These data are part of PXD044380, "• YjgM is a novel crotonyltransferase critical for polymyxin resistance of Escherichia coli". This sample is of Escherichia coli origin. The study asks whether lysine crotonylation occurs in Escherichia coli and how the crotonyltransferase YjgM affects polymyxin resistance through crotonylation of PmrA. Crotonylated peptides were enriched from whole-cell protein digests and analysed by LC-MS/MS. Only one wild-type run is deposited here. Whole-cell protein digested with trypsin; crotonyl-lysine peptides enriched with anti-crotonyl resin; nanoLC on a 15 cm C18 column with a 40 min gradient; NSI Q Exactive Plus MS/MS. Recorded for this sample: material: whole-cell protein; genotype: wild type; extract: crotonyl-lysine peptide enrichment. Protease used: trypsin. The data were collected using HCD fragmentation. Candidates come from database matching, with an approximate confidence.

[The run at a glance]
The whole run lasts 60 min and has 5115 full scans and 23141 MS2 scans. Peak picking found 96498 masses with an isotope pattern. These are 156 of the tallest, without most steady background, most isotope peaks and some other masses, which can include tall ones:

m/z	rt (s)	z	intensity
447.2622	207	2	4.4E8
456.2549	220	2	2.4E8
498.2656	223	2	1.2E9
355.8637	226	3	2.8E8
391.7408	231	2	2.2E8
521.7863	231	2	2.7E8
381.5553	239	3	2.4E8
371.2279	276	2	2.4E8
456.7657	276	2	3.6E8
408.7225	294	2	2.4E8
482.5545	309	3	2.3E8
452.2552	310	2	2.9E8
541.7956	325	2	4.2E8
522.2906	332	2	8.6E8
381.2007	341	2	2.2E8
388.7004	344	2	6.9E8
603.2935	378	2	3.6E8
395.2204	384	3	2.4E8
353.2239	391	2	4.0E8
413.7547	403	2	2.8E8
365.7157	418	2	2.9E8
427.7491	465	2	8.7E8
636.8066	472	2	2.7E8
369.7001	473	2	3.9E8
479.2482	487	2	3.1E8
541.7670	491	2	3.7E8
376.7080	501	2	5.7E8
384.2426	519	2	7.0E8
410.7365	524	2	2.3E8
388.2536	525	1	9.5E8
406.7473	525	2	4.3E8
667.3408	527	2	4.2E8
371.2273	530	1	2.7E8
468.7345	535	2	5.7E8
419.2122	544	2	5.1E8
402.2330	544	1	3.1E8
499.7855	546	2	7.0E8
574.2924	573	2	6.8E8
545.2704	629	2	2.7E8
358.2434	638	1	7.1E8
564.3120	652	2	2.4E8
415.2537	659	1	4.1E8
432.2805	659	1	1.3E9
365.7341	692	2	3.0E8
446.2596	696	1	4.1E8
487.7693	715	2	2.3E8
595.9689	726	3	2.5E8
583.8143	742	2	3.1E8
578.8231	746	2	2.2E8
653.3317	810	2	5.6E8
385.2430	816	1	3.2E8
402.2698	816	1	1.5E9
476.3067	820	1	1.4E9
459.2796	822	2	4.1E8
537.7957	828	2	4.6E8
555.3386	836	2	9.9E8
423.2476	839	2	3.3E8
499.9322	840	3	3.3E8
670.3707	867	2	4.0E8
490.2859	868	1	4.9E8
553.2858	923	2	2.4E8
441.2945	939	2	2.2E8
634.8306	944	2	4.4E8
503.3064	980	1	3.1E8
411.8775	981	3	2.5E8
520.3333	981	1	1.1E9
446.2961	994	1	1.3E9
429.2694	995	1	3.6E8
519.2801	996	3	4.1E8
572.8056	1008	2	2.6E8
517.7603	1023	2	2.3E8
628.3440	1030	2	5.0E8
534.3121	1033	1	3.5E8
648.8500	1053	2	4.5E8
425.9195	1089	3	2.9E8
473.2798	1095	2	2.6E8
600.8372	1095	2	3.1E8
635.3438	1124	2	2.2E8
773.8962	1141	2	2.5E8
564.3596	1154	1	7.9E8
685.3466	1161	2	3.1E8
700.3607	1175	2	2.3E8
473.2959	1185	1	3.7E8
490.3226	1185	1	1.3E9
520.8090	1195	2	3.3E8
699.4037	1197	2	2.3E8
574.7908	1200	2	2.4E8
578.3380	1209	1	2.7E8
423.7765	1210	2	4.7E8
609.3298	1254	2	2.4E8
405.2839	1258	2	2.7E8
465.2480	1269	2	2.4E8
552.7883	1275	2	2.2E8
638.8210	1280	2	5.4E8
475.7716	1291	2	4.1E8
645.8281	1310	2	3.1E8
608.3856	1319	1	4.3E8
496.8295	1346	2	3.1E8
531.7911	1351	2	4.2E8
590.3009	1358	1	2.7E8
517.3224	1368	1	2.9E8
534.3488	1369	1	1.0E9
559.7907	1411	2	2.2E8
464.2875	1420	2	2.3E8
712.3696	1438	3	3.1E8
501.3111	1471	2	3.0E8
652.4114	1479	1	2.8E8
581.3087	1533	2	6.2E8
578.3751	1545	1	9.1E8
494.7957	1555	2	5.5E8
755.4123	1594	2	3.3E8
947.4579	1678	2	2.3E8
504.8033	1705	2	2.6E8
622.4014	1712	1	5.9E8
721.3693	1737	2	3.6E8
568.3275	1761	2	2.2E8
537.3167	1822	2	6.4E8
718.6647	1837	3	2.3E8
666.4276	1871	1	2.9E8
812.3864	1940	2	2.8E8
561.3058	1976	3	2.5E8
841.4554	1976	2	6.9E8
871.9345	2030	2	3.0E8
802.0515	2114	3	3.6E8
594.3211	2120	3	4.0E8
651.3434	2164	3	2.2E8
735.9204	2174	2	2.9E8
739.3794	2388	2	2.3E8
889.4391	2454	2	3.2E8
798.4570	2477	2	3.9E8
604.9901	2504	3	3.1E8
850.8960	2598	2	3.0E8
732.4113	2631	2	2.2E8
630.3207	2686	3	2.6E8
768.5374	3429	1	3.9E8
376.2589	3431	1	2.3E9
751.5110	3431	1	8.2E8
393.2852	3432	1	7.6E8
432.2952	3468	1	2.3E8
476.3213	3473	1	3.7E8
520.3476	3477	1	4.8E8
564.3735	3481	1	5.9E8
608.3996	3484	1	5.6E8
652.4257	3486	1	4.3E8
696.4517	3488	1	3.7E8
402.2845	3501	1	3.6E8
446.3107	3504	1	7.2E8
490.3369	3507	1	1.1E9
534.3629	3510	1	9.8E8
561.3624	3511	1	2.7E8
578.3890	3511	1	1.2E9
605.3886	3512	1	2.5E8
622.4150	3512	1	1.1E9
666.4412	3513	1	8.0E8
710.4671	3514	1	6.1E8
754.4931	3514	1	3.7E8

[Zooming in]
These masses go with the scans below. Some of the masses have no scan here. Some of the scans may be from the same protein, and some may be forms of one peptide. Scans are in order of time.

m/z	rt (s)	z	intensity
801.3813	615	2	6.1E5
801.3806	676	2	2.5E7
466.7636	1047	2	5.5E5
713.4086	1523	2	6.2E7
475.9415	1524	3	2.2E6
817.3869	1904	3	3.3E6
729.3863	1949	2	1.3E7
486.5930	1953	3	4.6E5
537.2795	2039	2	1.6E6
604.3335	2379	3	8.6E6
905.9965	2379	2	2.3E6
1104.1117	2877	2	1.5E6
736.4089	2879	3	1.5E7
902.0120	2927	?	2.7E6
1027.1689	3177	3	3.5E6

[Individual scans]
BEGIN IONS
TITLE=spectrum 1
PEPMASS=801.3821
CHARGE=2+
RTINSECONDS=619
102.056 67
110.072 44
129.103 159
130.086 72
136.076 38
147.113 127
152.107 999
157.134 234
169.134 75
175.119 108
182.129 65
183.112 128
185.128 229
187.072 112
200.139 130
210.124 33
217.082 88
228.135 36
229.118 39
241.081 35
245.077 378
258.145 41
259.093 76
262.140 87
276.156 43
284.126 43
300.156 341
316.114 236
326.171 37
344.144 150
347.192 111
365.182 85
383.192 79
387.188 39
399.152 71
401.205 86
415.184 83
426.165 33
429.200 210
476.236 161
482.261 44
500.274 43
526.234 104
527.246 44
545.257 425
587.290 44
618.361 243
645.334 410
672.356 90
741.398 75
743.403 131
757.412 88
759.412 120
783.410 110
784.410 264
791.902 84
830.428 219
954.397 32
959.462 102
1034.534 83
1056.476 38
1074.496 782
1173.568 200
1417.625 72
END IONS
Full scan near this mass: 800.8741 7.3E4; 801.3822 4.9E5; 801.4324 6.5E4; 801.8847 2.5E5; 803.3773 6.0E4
What each peak is: y1 (147.113); y2 (276.156); y3 (347.192); y4 (476.236); y5 (672.356); y6 (743.403); y7 (830.428); y8 (959.462); y9 (1074.496); y10 (1173.568); y10++ (587.290); y12 (1417.625); b2 (185.128); b3 (300.156); b4 (429.200); y1-H2O (129.103); y1-NH3 (130.086); y2-H2O (258.145); y9-H2O (1056.476); a2 (157.134); a4 (401.205); internal ADE (316.114); internal DEV (344.144); internal ADEV (415.184); immonium E (102.056)
Candidate: LADEVDESAK(+68.03)EAEK (confident, 99%)

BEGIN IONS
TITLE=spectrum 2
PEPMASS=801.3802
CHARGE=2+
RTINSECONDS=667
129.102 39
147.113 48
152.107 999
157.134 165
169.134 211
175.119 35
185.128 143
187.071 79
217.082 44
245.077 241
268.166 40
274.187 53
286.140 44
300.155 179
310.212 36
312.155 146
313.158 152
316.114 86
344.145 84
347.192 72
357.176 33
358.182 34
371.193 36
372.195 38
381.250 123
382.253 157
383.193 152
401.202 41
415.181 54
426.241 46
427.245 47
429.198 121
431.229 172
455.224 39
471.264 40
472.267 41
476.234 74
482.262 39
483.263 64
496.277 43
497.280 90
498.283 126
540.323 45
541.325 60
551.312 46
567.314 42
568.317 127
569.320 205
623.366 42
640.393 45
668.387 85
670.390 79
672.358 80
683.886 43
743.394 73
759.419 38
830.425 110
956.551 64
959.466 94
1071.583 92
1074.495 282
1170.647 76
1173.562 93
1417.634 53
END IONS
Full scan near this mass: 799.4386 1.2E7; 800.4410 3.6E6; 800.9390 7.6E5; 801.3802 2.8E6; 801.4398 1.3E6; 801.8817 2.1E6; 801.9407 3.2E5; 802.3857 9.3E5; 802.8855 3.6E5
Same precursor as scan 1. The peaks in common include that scan's y4, y5, y6, y7, y8, y9, y10 and y12.
What each peak is: y1 (147.113); y3 (347.192); y4 (476.234); y5 (672.358); y6 (743.394); y7 (830.425); y8 (959.466); y9 (1074.495); y10 (1173.562); y12 (1417.634); b2 (185.128); b3 (300.155); b4 (429.198); y1-H2O (129.102); a2 (157.134); a4 (401.202); internal ADE (316.114); internal DEV (344.145); internal ADEV (415.181)
Candidate: LADEVDESAK(+68.03)EAEK (confident, 99%)

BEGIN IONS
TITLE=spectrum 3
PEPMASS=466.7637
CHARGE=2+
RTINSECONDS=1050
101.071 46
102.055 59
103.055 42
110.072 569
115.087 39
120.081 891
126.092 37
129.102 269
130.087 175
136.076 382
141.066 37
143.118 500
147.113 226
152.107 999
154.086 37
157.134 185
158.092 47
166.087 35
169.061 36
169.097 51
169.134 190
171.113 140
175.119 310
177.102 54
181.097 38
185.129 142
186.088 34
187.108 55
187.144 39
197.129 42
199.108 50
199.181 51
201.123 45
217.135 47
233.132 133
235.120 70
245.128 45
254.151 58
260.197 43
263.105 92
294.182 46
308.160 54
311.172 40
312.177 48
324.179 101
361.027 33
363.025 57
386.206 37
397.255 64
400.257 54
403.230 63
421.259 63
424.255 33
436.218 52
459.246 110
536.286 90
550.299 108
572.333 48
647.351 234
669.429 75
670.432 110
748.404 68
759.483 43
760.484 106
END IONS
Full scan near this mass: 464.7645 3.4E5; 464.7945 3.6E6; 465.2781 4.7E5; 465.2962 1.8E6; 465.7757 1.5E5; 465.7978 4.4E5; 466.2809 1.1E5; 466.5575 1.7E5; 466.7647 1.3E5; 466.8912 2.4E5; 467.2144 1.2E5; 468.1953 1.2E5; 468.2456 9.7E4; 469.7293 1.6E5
What each peak is: y1 (175.119); y3 (403.230); y4 (550.299); y5 (647.351); y5++ (324.179); y6 (748.404); b2 (185.129); y1-NH3 (158.092); y3-NH3 (386.206); a2 (157.134); immonium F (120.081)
Candidate: ALTPFIDR (likely, 80%); anything else (unlikely, 20%)

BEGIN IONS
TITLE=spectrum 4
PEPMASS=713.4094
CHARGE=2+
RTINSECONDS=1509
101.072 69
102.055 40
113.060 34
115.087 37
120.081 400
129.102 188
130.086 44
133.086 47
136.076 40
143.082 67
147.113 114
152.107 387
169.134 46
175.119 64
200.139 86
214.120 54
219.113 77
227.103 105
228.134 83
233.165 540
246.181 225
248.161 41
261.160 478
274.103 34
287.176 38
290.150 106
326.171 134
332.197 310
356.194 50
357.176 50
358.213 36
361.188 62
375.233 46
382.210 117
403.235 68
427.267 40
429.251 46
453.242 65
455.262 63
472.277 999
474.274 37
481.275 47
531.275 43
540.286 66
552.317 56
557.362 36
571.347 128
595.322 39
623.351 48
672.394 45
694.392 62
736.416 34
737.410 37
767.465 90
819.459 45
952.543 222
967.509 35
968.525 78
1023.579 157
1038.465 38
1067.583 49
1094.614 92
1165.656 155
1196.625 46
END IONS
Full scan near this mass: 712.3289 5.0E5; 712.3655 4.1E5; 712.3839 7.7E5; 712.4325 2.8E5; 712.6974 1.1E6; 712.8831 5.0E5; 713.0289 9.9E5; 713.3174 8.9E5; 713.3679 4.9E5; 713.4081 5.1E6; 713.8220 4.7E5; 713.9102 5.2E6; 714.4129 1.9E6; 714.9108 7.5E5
What each peak is: y1 (147.113); y2 (246.181); y4 (472.277); y5 (571.347); y6 (767.465); y8 (952.543); y9 (1023.579); y10 (1094.614); y11 (1165.656); b2 (261.160); b3 (332.197); b4 (403.235); b5 (474.274); y1-H2O (129.102); y1-NH3 (130.086); y6-H2O++ (375.233); a2 (233.165); internal AA-CO (115.087); internal AA (143.082); internal AAA (214.120); internal FA (219.113); internal PE (227.103); internal FAA (290.150); internal VPE (326.171); internal FAAA (361.188); internal GQK(+68.03) (382.210); internal AGQK(+68.03) (453.242); internal GQK(+68.03)V (481.275); immonium Q (101.072); immonium E (102.055); immonium F (120.081)
Candidate: LFAAAGQK(+68.03)VPEVK (confident, 99%)

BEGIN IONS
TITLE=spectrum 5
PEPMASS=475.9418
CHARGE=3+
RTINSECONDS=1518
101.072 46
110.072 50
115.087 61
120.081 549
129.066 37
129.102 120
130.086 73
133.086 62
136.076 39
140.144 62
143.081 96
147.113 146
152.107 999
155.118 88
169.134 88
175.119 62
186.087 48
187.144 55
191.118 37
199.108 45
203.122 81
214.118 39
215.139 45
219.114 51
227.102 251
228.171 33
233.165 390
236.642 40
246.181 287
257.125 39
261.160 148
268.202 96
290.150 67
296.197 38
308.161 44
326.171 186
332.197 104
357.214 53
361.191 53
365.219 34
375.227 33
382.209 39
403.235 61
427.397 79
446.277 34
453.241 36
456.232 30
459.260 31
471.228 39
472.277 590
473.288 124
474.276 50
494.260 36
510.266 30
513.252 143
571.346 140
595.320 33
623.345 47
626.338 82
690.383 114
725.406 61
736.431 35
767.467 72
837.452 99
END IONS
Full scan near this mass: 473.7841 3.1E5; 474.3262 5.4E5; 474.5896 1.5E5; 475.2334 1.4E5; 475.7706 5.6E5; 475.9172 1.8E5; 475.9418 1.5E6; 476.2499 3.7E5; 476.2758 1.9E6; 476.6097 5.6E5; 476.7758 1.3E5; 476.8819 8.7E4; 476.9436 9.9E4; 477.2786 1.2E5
The same neutral mass as scan 4, at another charge and at about the same time. Shared peaks include scan 4's b3, b4, b5, y1, y2, y4, y5 and y6.
What each peak is: y1 (147.113); y2 (246.181); y3 (375.227); y4 (472.277); y4++ (236.642); y5 (571.346); y6 (767.467); b2 (261.160); b3 (332.197); b4 (403.235); b5 (474.276); y1-H2O (129.102); y1-NH3 (130.086); y2-H2O (228.171); y3-H2O (357.214); a2 (233.165); a5 (446.277); internal AA-CO (115.087); internal AG (129.066); internal AA (143.081); internal GQ (186.087); internal FA-CO (191.118); internal PE-CO (199.108); internal AAA (214.118); internal FA (219.114); internal PE (227.102); internal AGQ (257.125); internal K(+68.03)V-CO (268.202); internal FAA (290.150); internal K(+68.03)V (296.197); internal VPE-H2O (308.161); internal VPE (326.171); internal GQK(+68.03) (382.209); immonium Q (101.072); immonium F (120.081)
Candidate: LFAAAGQK(+68.03)VPEVK (confident, 99%)

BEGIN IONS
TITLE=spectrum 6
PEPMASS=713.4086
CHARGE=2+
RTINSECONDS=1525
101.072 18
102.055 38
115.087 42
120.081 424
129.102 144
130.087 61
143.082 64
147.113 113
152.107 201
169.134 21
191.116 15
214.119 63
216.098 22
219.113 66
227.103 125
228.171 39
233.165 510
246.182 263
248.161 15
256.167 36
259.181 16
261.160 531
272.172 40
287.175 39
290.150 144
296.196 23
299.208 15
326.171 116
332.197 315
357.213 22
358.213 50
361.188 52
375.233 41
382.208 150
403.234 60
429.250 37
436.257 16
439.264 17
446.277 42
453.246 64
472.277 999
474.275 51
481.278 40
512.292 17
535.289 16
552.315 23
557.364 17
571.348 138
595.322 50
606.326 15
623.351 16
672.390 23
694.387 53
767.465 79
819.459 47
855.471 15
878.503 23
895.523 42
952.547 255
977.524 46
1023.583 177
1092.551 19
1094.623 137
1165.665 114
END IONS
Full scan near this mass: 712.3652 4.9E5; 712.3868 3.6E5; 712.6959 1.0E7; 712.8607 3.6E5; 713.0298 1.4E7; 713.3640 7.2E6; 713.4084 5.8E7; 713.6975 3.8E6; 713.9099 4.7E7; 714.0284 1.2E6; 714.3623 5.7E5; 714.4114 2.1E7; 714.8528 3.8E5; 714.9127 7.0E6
The same neutral mass as scan 5, at another charge and at about the same time. Shared peaks include scan 5's b3, b4, b5, y1, y2, y4, y5 and y6.
What each peak is: y1 (147.113); y2 (246.182); y4 (472.277); y5 (571.348); y6 (767.465); y7 (895.523); y8 (952.547); y9 (1023.583); y9++ (512.292); y10 (1094.623); y11 (1165.665); b2 (261.160); b3 (332.197); b4 (403.234); b5 (474.275); b8 (855.471); y1-H2O (129.102); y1-NH3 (130.087); y2-H2O (228.171); y3-H2O (357.213); y6-H2O++ (375.233); y7-NH3 (878.503); y7-H2O++ (439.264); a2 (233.165); a5 (446.277); internal AA-CO (115.087); internal AA (143.082); internal FA-CO (191.116); internal AAA (214.119); internal FA (219.113); internal PE (227.103); internal FAA (290.150); internal K(+68.03)V (296.196); internal VPE (326.171); internal FAAA (361.188); internal GQK(+68.03) (382.208); internal AGQK(+68.03) (453.246); internal GQK(+68.03)V (481.278); immonium Q (101.072); immonium E (102.055); immonium F (120.081)
Candidate: LFAAAGQK(+68.03)VPEVK (confident, 99%)

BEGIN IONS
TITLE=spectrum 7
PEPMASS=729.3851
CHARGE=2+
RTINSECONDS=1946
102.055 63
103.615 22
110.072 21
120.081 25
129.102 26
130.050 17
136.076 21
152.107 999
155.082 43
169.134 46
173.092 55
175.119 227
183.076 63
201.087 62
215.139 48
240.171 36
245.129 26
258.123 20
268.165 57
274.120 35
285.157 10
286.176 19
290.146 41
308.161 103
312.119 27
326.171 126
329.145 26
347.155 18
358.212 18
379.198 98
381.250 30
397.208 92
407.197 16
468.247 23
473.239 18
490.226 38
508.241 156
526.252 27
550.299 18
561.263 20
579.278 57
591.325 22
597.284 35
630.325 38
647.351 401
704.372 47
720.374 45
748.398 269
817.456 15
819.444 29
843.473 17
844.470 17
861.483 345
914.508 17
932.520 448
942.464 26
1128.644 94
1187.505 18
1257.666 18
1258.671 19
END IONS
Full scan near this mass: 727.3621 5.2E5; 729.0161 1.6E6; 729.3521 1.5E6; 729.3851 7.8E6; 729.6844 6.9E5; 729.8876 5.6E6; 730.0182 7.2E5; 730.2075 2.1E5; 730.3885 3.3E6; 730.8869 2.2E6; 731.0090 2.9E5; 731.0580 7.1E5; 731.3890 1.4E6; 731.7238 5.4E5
What each peak is: y1 (175.119); y2 (290.146); y4 (550.299); y5 (647.351); y6 (748.398); y7 (861.483); y8 (932.520); y9 (1128.644); b2 (201.087); b4 (526.252); b5 (597.284); y5-NH3 (630.325); y7-H2O (843.473); y8-H2O (914.508); b2-H2O (183.076); b3-H2O (312.119); b4-H2O (508.241); b5-H2O (579.278); b7-H2O++ (397.208); a1 (102.055); a2 (173.092); prec-H2O++ (720.374); internal LT (215.139); internal K(+68.03)A-CO (240.171); internal PF (245.129); internal K(+68.03)A (268.165); internal ALT (286.176); internal EK(+68.03)-H2O (308.161); internal EK(+68.03) (326.171); internal PFI (358.212); internal K(+68.03)AL (381.250); internal AEK(+68.03)A (468.247); internal PFID (473.239); immonium F (120.081); y7-H2O 13C (844.470)
Candidate: EAEK(+68.03)ALTPFIDR (confident, 99%)

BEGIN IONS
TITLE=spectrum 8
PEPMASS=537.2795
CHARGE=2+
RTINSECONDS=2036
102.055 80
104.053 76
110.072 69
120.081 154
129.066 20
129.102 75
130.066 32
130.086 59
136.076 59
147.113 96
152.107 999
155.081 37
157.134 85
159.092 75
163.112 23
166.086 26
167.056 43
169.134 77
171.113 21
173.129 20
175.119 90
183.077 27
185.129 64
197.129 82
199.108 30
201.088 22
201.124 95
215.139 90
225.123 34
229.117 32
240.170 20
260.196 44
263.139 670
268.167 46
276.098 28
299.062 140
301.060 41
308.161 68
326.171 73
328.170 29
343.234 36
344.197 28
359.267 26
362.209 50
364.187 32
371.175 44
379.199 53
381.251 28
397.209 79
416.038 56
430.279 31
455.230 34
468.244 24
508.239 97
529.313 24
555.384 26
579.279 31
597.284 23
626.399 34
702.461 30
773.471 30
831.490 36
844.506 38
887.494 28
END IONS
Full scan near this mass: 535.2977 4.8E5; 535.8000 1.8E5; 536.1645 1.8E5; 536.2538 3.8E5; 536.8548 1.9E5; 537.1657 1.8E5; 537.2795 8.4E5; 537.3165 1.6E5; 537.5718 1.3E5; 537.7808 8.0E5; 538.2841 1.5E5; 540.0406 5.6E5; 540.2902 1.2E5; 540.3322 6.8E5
Compared with scan 7, this peptide measures about 384.21 Da lighter. Recurring here: that scan's b2 and b5. Shifted by that mass: scan 7's y4 to 166.086 (y1 here), y5 to 263.139 (y2 here), y6 to 364.187 (y3 here).
What each peak is: y1 (166.086); y2 (263.139); y3 (364.187); b2 (201.088); b5 (597.284); b2-H2O (183.077); b4-H2O (508.239); b5-H2O (579.279); b7-H2O++ (397.209); a1 (102.055); internal K(+68.03)AL (381.251); internal AEK(+68.03)A (468.244); immonium F (120.081)
Candidate: EAEK(+68.03)ALTPF (probable, 85%); anything else (unlikely, 15%)

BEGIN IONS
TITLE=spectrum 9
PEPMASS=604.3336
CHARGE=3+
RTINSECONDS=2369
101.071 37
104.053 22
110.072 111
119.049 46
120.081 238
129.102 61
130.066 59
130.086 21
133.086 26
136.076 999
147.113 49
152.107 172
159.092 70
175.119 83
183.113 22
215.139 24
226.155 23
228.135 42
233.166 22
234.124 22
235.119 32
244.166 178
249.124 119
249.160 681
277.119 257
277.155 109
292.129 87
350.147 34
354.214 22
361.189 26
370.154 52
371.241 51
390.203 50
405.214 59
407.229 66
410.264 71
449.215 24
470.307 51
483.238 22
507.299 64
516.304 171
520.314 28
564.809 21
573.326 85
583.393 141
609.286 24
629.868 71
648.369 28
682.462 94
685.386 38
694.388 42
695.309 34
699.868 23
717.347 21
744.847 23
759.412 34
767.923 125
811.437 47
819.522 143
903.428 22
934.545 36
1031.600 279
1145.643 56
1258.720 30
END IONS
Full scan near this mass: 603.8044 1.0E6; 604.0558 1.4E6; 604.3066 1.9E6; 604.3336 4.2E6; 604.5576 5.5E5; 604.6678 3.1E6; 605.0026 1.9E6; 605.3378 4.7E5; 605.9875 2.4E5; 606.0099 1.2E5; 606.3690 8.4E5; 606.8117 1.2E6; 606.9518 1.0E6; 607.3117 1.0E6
What each peak is: y1 (175.119); y2 (371.241); y3 (470.307); y4 (583.393); y5 (682.462); y6 (819.522); y6++ (410.264); y7 (934.545); y8 (1031.600); y8++ (516.304); y9 (1145.643); y9++ (573.326); y10 (1258.720); y10++ (629.868); y11++ (694.388); y12++ (767.923); b2 (277.155); y2-NH3 (354.214); y8-H2O++ (507.299); y9-NH3++ (564.809); y11-H2O++ (685.386); y12-NH3++ (759.412); a2 (249.160); internal LN (228.135); internal FE-CO (249.124); internal FE (277.119); internal PDH (350.147); internal IFE (390.203); internal PDHV (449.215); immonium H (110.072); immonium F (120.081); immonium Y (136.076)
Candidate: YIFELNPDHVLVK(+68.03)R (confident, 99%)

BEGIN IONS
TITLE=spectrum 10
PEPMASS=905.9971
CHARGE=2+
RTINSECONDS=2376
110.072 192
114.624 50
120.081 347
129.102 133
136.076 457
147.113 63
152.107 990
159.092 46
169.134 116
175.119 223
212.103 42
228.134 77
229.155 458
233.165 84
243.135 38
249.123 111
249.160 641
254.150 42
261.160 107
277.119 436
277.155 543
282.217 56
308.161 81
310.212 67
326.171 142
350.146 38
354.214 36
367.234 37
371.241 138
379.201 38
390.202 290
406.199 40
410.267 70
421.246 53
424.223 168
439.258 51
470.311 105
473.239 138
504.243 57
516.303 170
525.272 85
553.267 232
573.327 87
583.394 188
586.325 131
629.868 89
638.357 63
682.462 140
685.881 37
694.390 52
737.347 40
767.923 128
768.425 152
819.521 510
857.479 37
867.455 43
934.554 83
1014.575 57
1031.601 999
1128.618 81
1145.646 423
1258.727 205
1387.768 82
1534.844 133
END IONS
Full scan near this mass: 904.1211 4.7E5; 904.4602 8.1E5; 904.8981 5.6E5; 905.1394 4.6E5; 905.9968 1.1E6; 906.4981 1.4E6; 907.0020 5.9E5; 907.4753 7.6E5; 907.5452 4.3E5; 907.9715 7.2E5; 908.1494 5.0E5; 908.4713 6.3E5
Same neutral mass as scan 9, at another charge and at about the same time. Recurring here: that scan's y8, y8++, y9, y9++, y10, y10++, y11++ and y12++.
What each peak is: y1 (175.119); y2 (371.241); y3 (470.311); y4 (583.394); y5 (682.462); y6 (819.521); y7 (934.554); y8 (1031.601); y8++ (516.303); y9 (1145.646); y9++ (573.327); y10 (1258.727); y10++ (629.868); y11 (1387.768); y11++ (694.390); y12 (1534.844); y12++ (767.923); b2 (277.155); b3 (424.223); b4 (553.267); y2-NH3 (354.214); y8-NH3 (1014.575); y9-NH3 (1128.618); y11-NH3++ (685.881); a2 (249.160); a4 (525.272); internal NP (212.103); internal LN (228.134); internal IF-CO (233.165); internal EL (243.135); internal FE-CO (249.123); internal IF (261.160); internal FE (277.119); internal PDH (350.146); internal IFE (390.202); internal FELN (504.243); immonium H (110.072); immonium F (120.081); immonium Y (136.076); y12++ 13C (768.425)
Candidate: YIFELNPDHVLVK(+68.03)R (confident, 99%)

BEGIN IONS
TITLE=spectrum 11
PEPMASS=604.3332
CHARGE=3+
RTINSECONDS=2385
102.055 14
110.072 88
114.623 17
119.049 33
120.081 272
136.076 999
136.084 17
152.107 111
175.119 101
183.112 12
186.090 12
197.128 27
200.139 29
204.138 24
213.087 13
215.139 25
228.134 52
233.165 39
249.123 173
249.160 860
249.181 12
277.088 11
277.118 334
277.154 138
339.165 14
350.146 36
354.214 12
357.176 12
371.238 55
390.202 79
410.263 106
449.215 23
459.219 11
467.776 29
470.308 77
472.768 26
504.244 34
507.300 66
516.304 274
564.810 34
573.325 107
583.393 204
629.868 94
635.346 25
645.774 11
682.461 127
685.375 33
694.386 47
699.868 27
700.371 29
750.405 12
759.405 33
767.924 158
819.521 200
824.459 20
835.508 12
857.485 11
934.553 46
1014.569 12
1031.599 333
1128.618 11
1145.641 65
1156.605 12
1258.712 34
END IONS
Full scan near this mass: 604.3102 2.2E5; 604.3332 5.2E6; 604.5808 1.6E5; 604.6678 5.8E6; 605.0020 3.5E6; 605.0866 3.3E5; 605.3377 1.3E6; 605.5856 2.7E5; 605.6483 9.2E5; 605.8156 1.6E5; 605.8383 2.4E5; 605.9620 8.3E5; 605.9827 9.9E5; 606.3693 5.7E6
The same precursor as scan 9 and at about the same time. Recurring here: that scan's y8, y8++, y9, y9++, y10, y10++, y11++ and y12++.
What each peak is: y1 (175.119); y2 (371.238); y3 (470.308); y4 (583.393); y5 (682.461); y6 (819.521); y6++ (410.263); y7 (934.553); y7++ (467.776); y8 (1031.599); y8++ (516.304); y9 (1145.641); y9++ (573.325); y10 (1258.712); y10++ (629.868); y11++ (694.386); y12++ (767.924); y13++ (824.459); b2 (277.154); y2-NH3 (354.214); y8-NH3 (1014.569); y8-H2O++ (507.300); y9-NH3 (1128.618); y9-NH3++ (564.810); y11-H2O++ (685.375); y12-NH3++ (759.405); a2 (249.160); internal LN-CO (200.139); internal PD (213.087); internal LN (228.134); internal FE-CO (249.123); internal FE (277.118); internal ELN-H2O (339.165); internal PDH (350.146); internal ELN (357.176); internal IFE (390.202); internal PDHV (449.215); internal FELN (504.244); immonium E (102.055); immonium H (110.072); immonium F (120.081); immonium Y (136.076)
Candidate: YIFELNPDHVLVK(+68.03)R (confident, 99%)

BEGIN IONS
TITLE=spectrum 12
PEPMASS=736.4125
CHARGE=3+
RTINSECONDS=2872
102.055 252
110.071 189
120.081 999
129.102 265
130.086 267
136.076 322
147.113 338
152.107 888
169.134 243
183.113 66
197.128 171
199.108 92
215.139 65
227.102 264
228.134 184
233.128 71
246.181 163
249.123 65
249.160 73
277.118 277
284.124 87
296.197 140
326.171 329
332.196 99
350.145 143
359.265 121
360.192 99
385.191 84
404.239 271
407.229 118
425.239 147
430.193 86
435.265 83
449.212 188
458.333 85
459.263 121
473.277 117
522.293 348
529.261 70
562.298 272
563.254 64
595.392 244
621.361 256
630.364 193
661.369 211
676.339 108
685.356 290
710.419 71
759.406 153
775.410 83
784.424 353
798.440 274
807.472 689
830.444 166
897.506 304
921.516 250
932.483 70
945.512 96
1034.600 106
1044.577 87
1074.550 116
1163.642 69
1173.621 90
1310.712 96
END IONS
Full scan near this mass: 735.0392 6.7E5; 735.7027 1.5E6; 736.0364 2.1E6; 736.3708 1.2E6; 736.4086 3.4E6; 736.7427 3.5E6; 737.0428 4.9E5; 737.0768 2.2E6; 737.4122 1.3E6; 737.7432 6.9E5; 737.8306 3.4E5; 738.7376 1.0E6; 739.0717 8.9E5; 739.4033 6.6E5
What each peak is: y1 (147.113); y2 (246.181); y3 (359.265); y4 (458.333); y5 (595.392); y6 (710.419); y7 (807.472); y7++ (404.239); y8 (921.516); y9 (1034.600); y10 (1163.642); y11 (1310.712); b2 (197.128); b3 (326.171); b4 (425.239); b5 (621.361); b6 (784.424); b7 (897.506); b8 (1044.577); b9 (1173.621); y1-H2O (129.102); y1-NH3 (130.086); b4-H2O (407.229); a2 (169.134); internal PE-CO (199.108); internal PE (227.102); internal LN (228.134); internal FE-CO (249.123); internal FE (277.118); internal VK(+68.03) (296.197); internal K(+68.03)Y-CO (332.196); internal PDH (350.145); internal K(+68.03)Y (360.192); internal PDHV (449.212); internal VK(+68.03)Y (459.263); internal K(+68.03)YI (473.277); internal PEVK(+68.03) (522.293); internal PDHVL (562.298); internal PDHVLV (661.369); internal PEVK(+68.03)Y (685.356); internal PEVK(+68.03)YI (798.440); immonium E (102.055); immonium H (110.071); immonium F (120.081); immonium Y (136.076)
Candidate: VPEVK(+68.03)YIFELNPDHVLVK (probable, 85%); PVEVK(+68.03)YIFELNPDHVLVK (unlikely, 5%)
Two adjacent residues could be the other way round.

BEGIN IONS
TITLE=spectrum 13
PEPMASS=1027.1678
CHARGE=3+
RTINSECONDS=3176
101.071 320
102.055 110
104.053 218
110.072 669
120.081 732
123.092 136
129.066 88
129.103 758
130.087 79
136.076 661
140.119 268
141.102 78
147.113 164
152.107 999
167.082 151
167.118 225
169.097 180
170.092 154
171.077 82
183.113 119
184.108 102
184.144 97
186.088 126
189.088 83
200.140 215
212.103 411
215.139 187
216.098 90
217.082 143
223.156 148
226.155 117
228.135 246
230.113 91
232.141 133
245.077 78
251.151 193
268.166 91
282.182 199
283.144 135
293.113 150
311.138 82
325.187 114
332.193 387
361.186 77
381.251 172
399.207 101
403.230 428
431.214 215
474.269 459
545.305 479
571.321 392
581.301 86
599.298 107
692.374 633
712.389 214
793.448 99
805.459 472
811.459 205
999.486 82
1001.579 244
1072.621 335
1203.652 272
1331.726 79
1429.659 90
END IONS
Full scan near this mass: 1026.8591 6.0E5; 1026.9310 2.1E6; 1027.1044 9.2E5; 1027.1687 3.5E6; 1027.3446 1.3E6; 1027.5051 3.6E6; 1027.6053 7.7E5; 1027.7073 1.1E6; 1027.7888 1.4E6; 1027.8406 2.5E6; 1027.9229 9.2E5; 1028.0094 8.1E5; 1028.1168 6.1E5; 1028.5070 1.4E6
What each peak is: y1 (147.113); y3 (332.193); y4 (403.230); y5 (474.269); y6 (545.305); y7 (692.374); y8 (805.459); y9 (1001.579); y10 (1072.621); y11 (1203.652); y12 (1331.726); b2 (215.139); b4 (431.214); b7 (712.389); b8 (811.459); b14 (1429.659); y1-H2O (129.103); y1-NH3 (130.087); b8-H2O (793.448); internal AG (129.066); internal PA-CO (141.102); internal PA (169.097); internal ST-H2O (171.077); internal GQ (186.088); internal ST (189.088); internal TQ-H2O (212.103); internal TD (217.082); internal TQ (230.113); internal DE (245.077); internal AK(+68.03) (268.166); internal PAI (282.182); internal FAAA (361.186); internal AK(+68.03)L (381.251); internal MAK(+68.03) (399.207); immonium Q (101.071); immonium E (102.055); immonium M (104.053); immonium F (120.081)
Candidate: LTDTPAIVSTDADEMSTQMAK(+68.03)LFAAAGQK (confident, 99%)

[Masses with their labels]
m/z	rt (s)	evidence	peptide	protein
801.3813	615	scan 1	LADEVDESAK(+68.03)EAEK	htpG
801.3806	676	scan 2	LADEVDESAK(+68.03)EAEK	htpG
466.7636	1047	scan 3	ALTPFIDR (uncertain)	htpG, if the peptide is right
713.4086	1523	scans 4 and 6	LFAAAGQK(+68.03)VPEVK	htpG
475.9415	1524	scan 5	LFAAAGQK(+68.03)VPEVK	htpG
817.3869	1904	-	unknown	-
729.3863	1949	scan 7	EAEK(+68.03)ALTPFIDR	htpG
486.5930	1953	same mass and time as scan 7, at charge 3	EAEK(+68.03)ALTPFIDR	htpG
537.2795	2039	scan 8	EAEK(+68.03)ALTPF	htpG
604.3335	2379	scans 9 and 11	YIFELNPDHVLVK(+68.03)R	htpG
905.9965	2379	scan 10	YIFELNPDHVLVK(+68.03)R	htpG
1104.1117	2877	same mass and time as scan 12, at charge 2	VPEVK(+68.03)YIFELNPDHVLVK	htpG
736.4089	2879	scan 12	VPEVK(+68.03)YIFELNPDHVLVK	htpG
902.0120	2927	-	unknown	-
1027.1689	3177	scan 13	LTDTPAIVSTDADEMSTQMAK(+68.03)LFAAAGQK	htpG

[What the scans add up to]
- Scans 1, 2, 4, 5, 6, 7, 8, 9, 10, 11, 12 and 13: 7 peptides of Chaperone protein HtpG (htpG, P0A6Z5). These scans cover residues 493-514 and 532-579 of its 624 residues. Scan 3 may belong here too.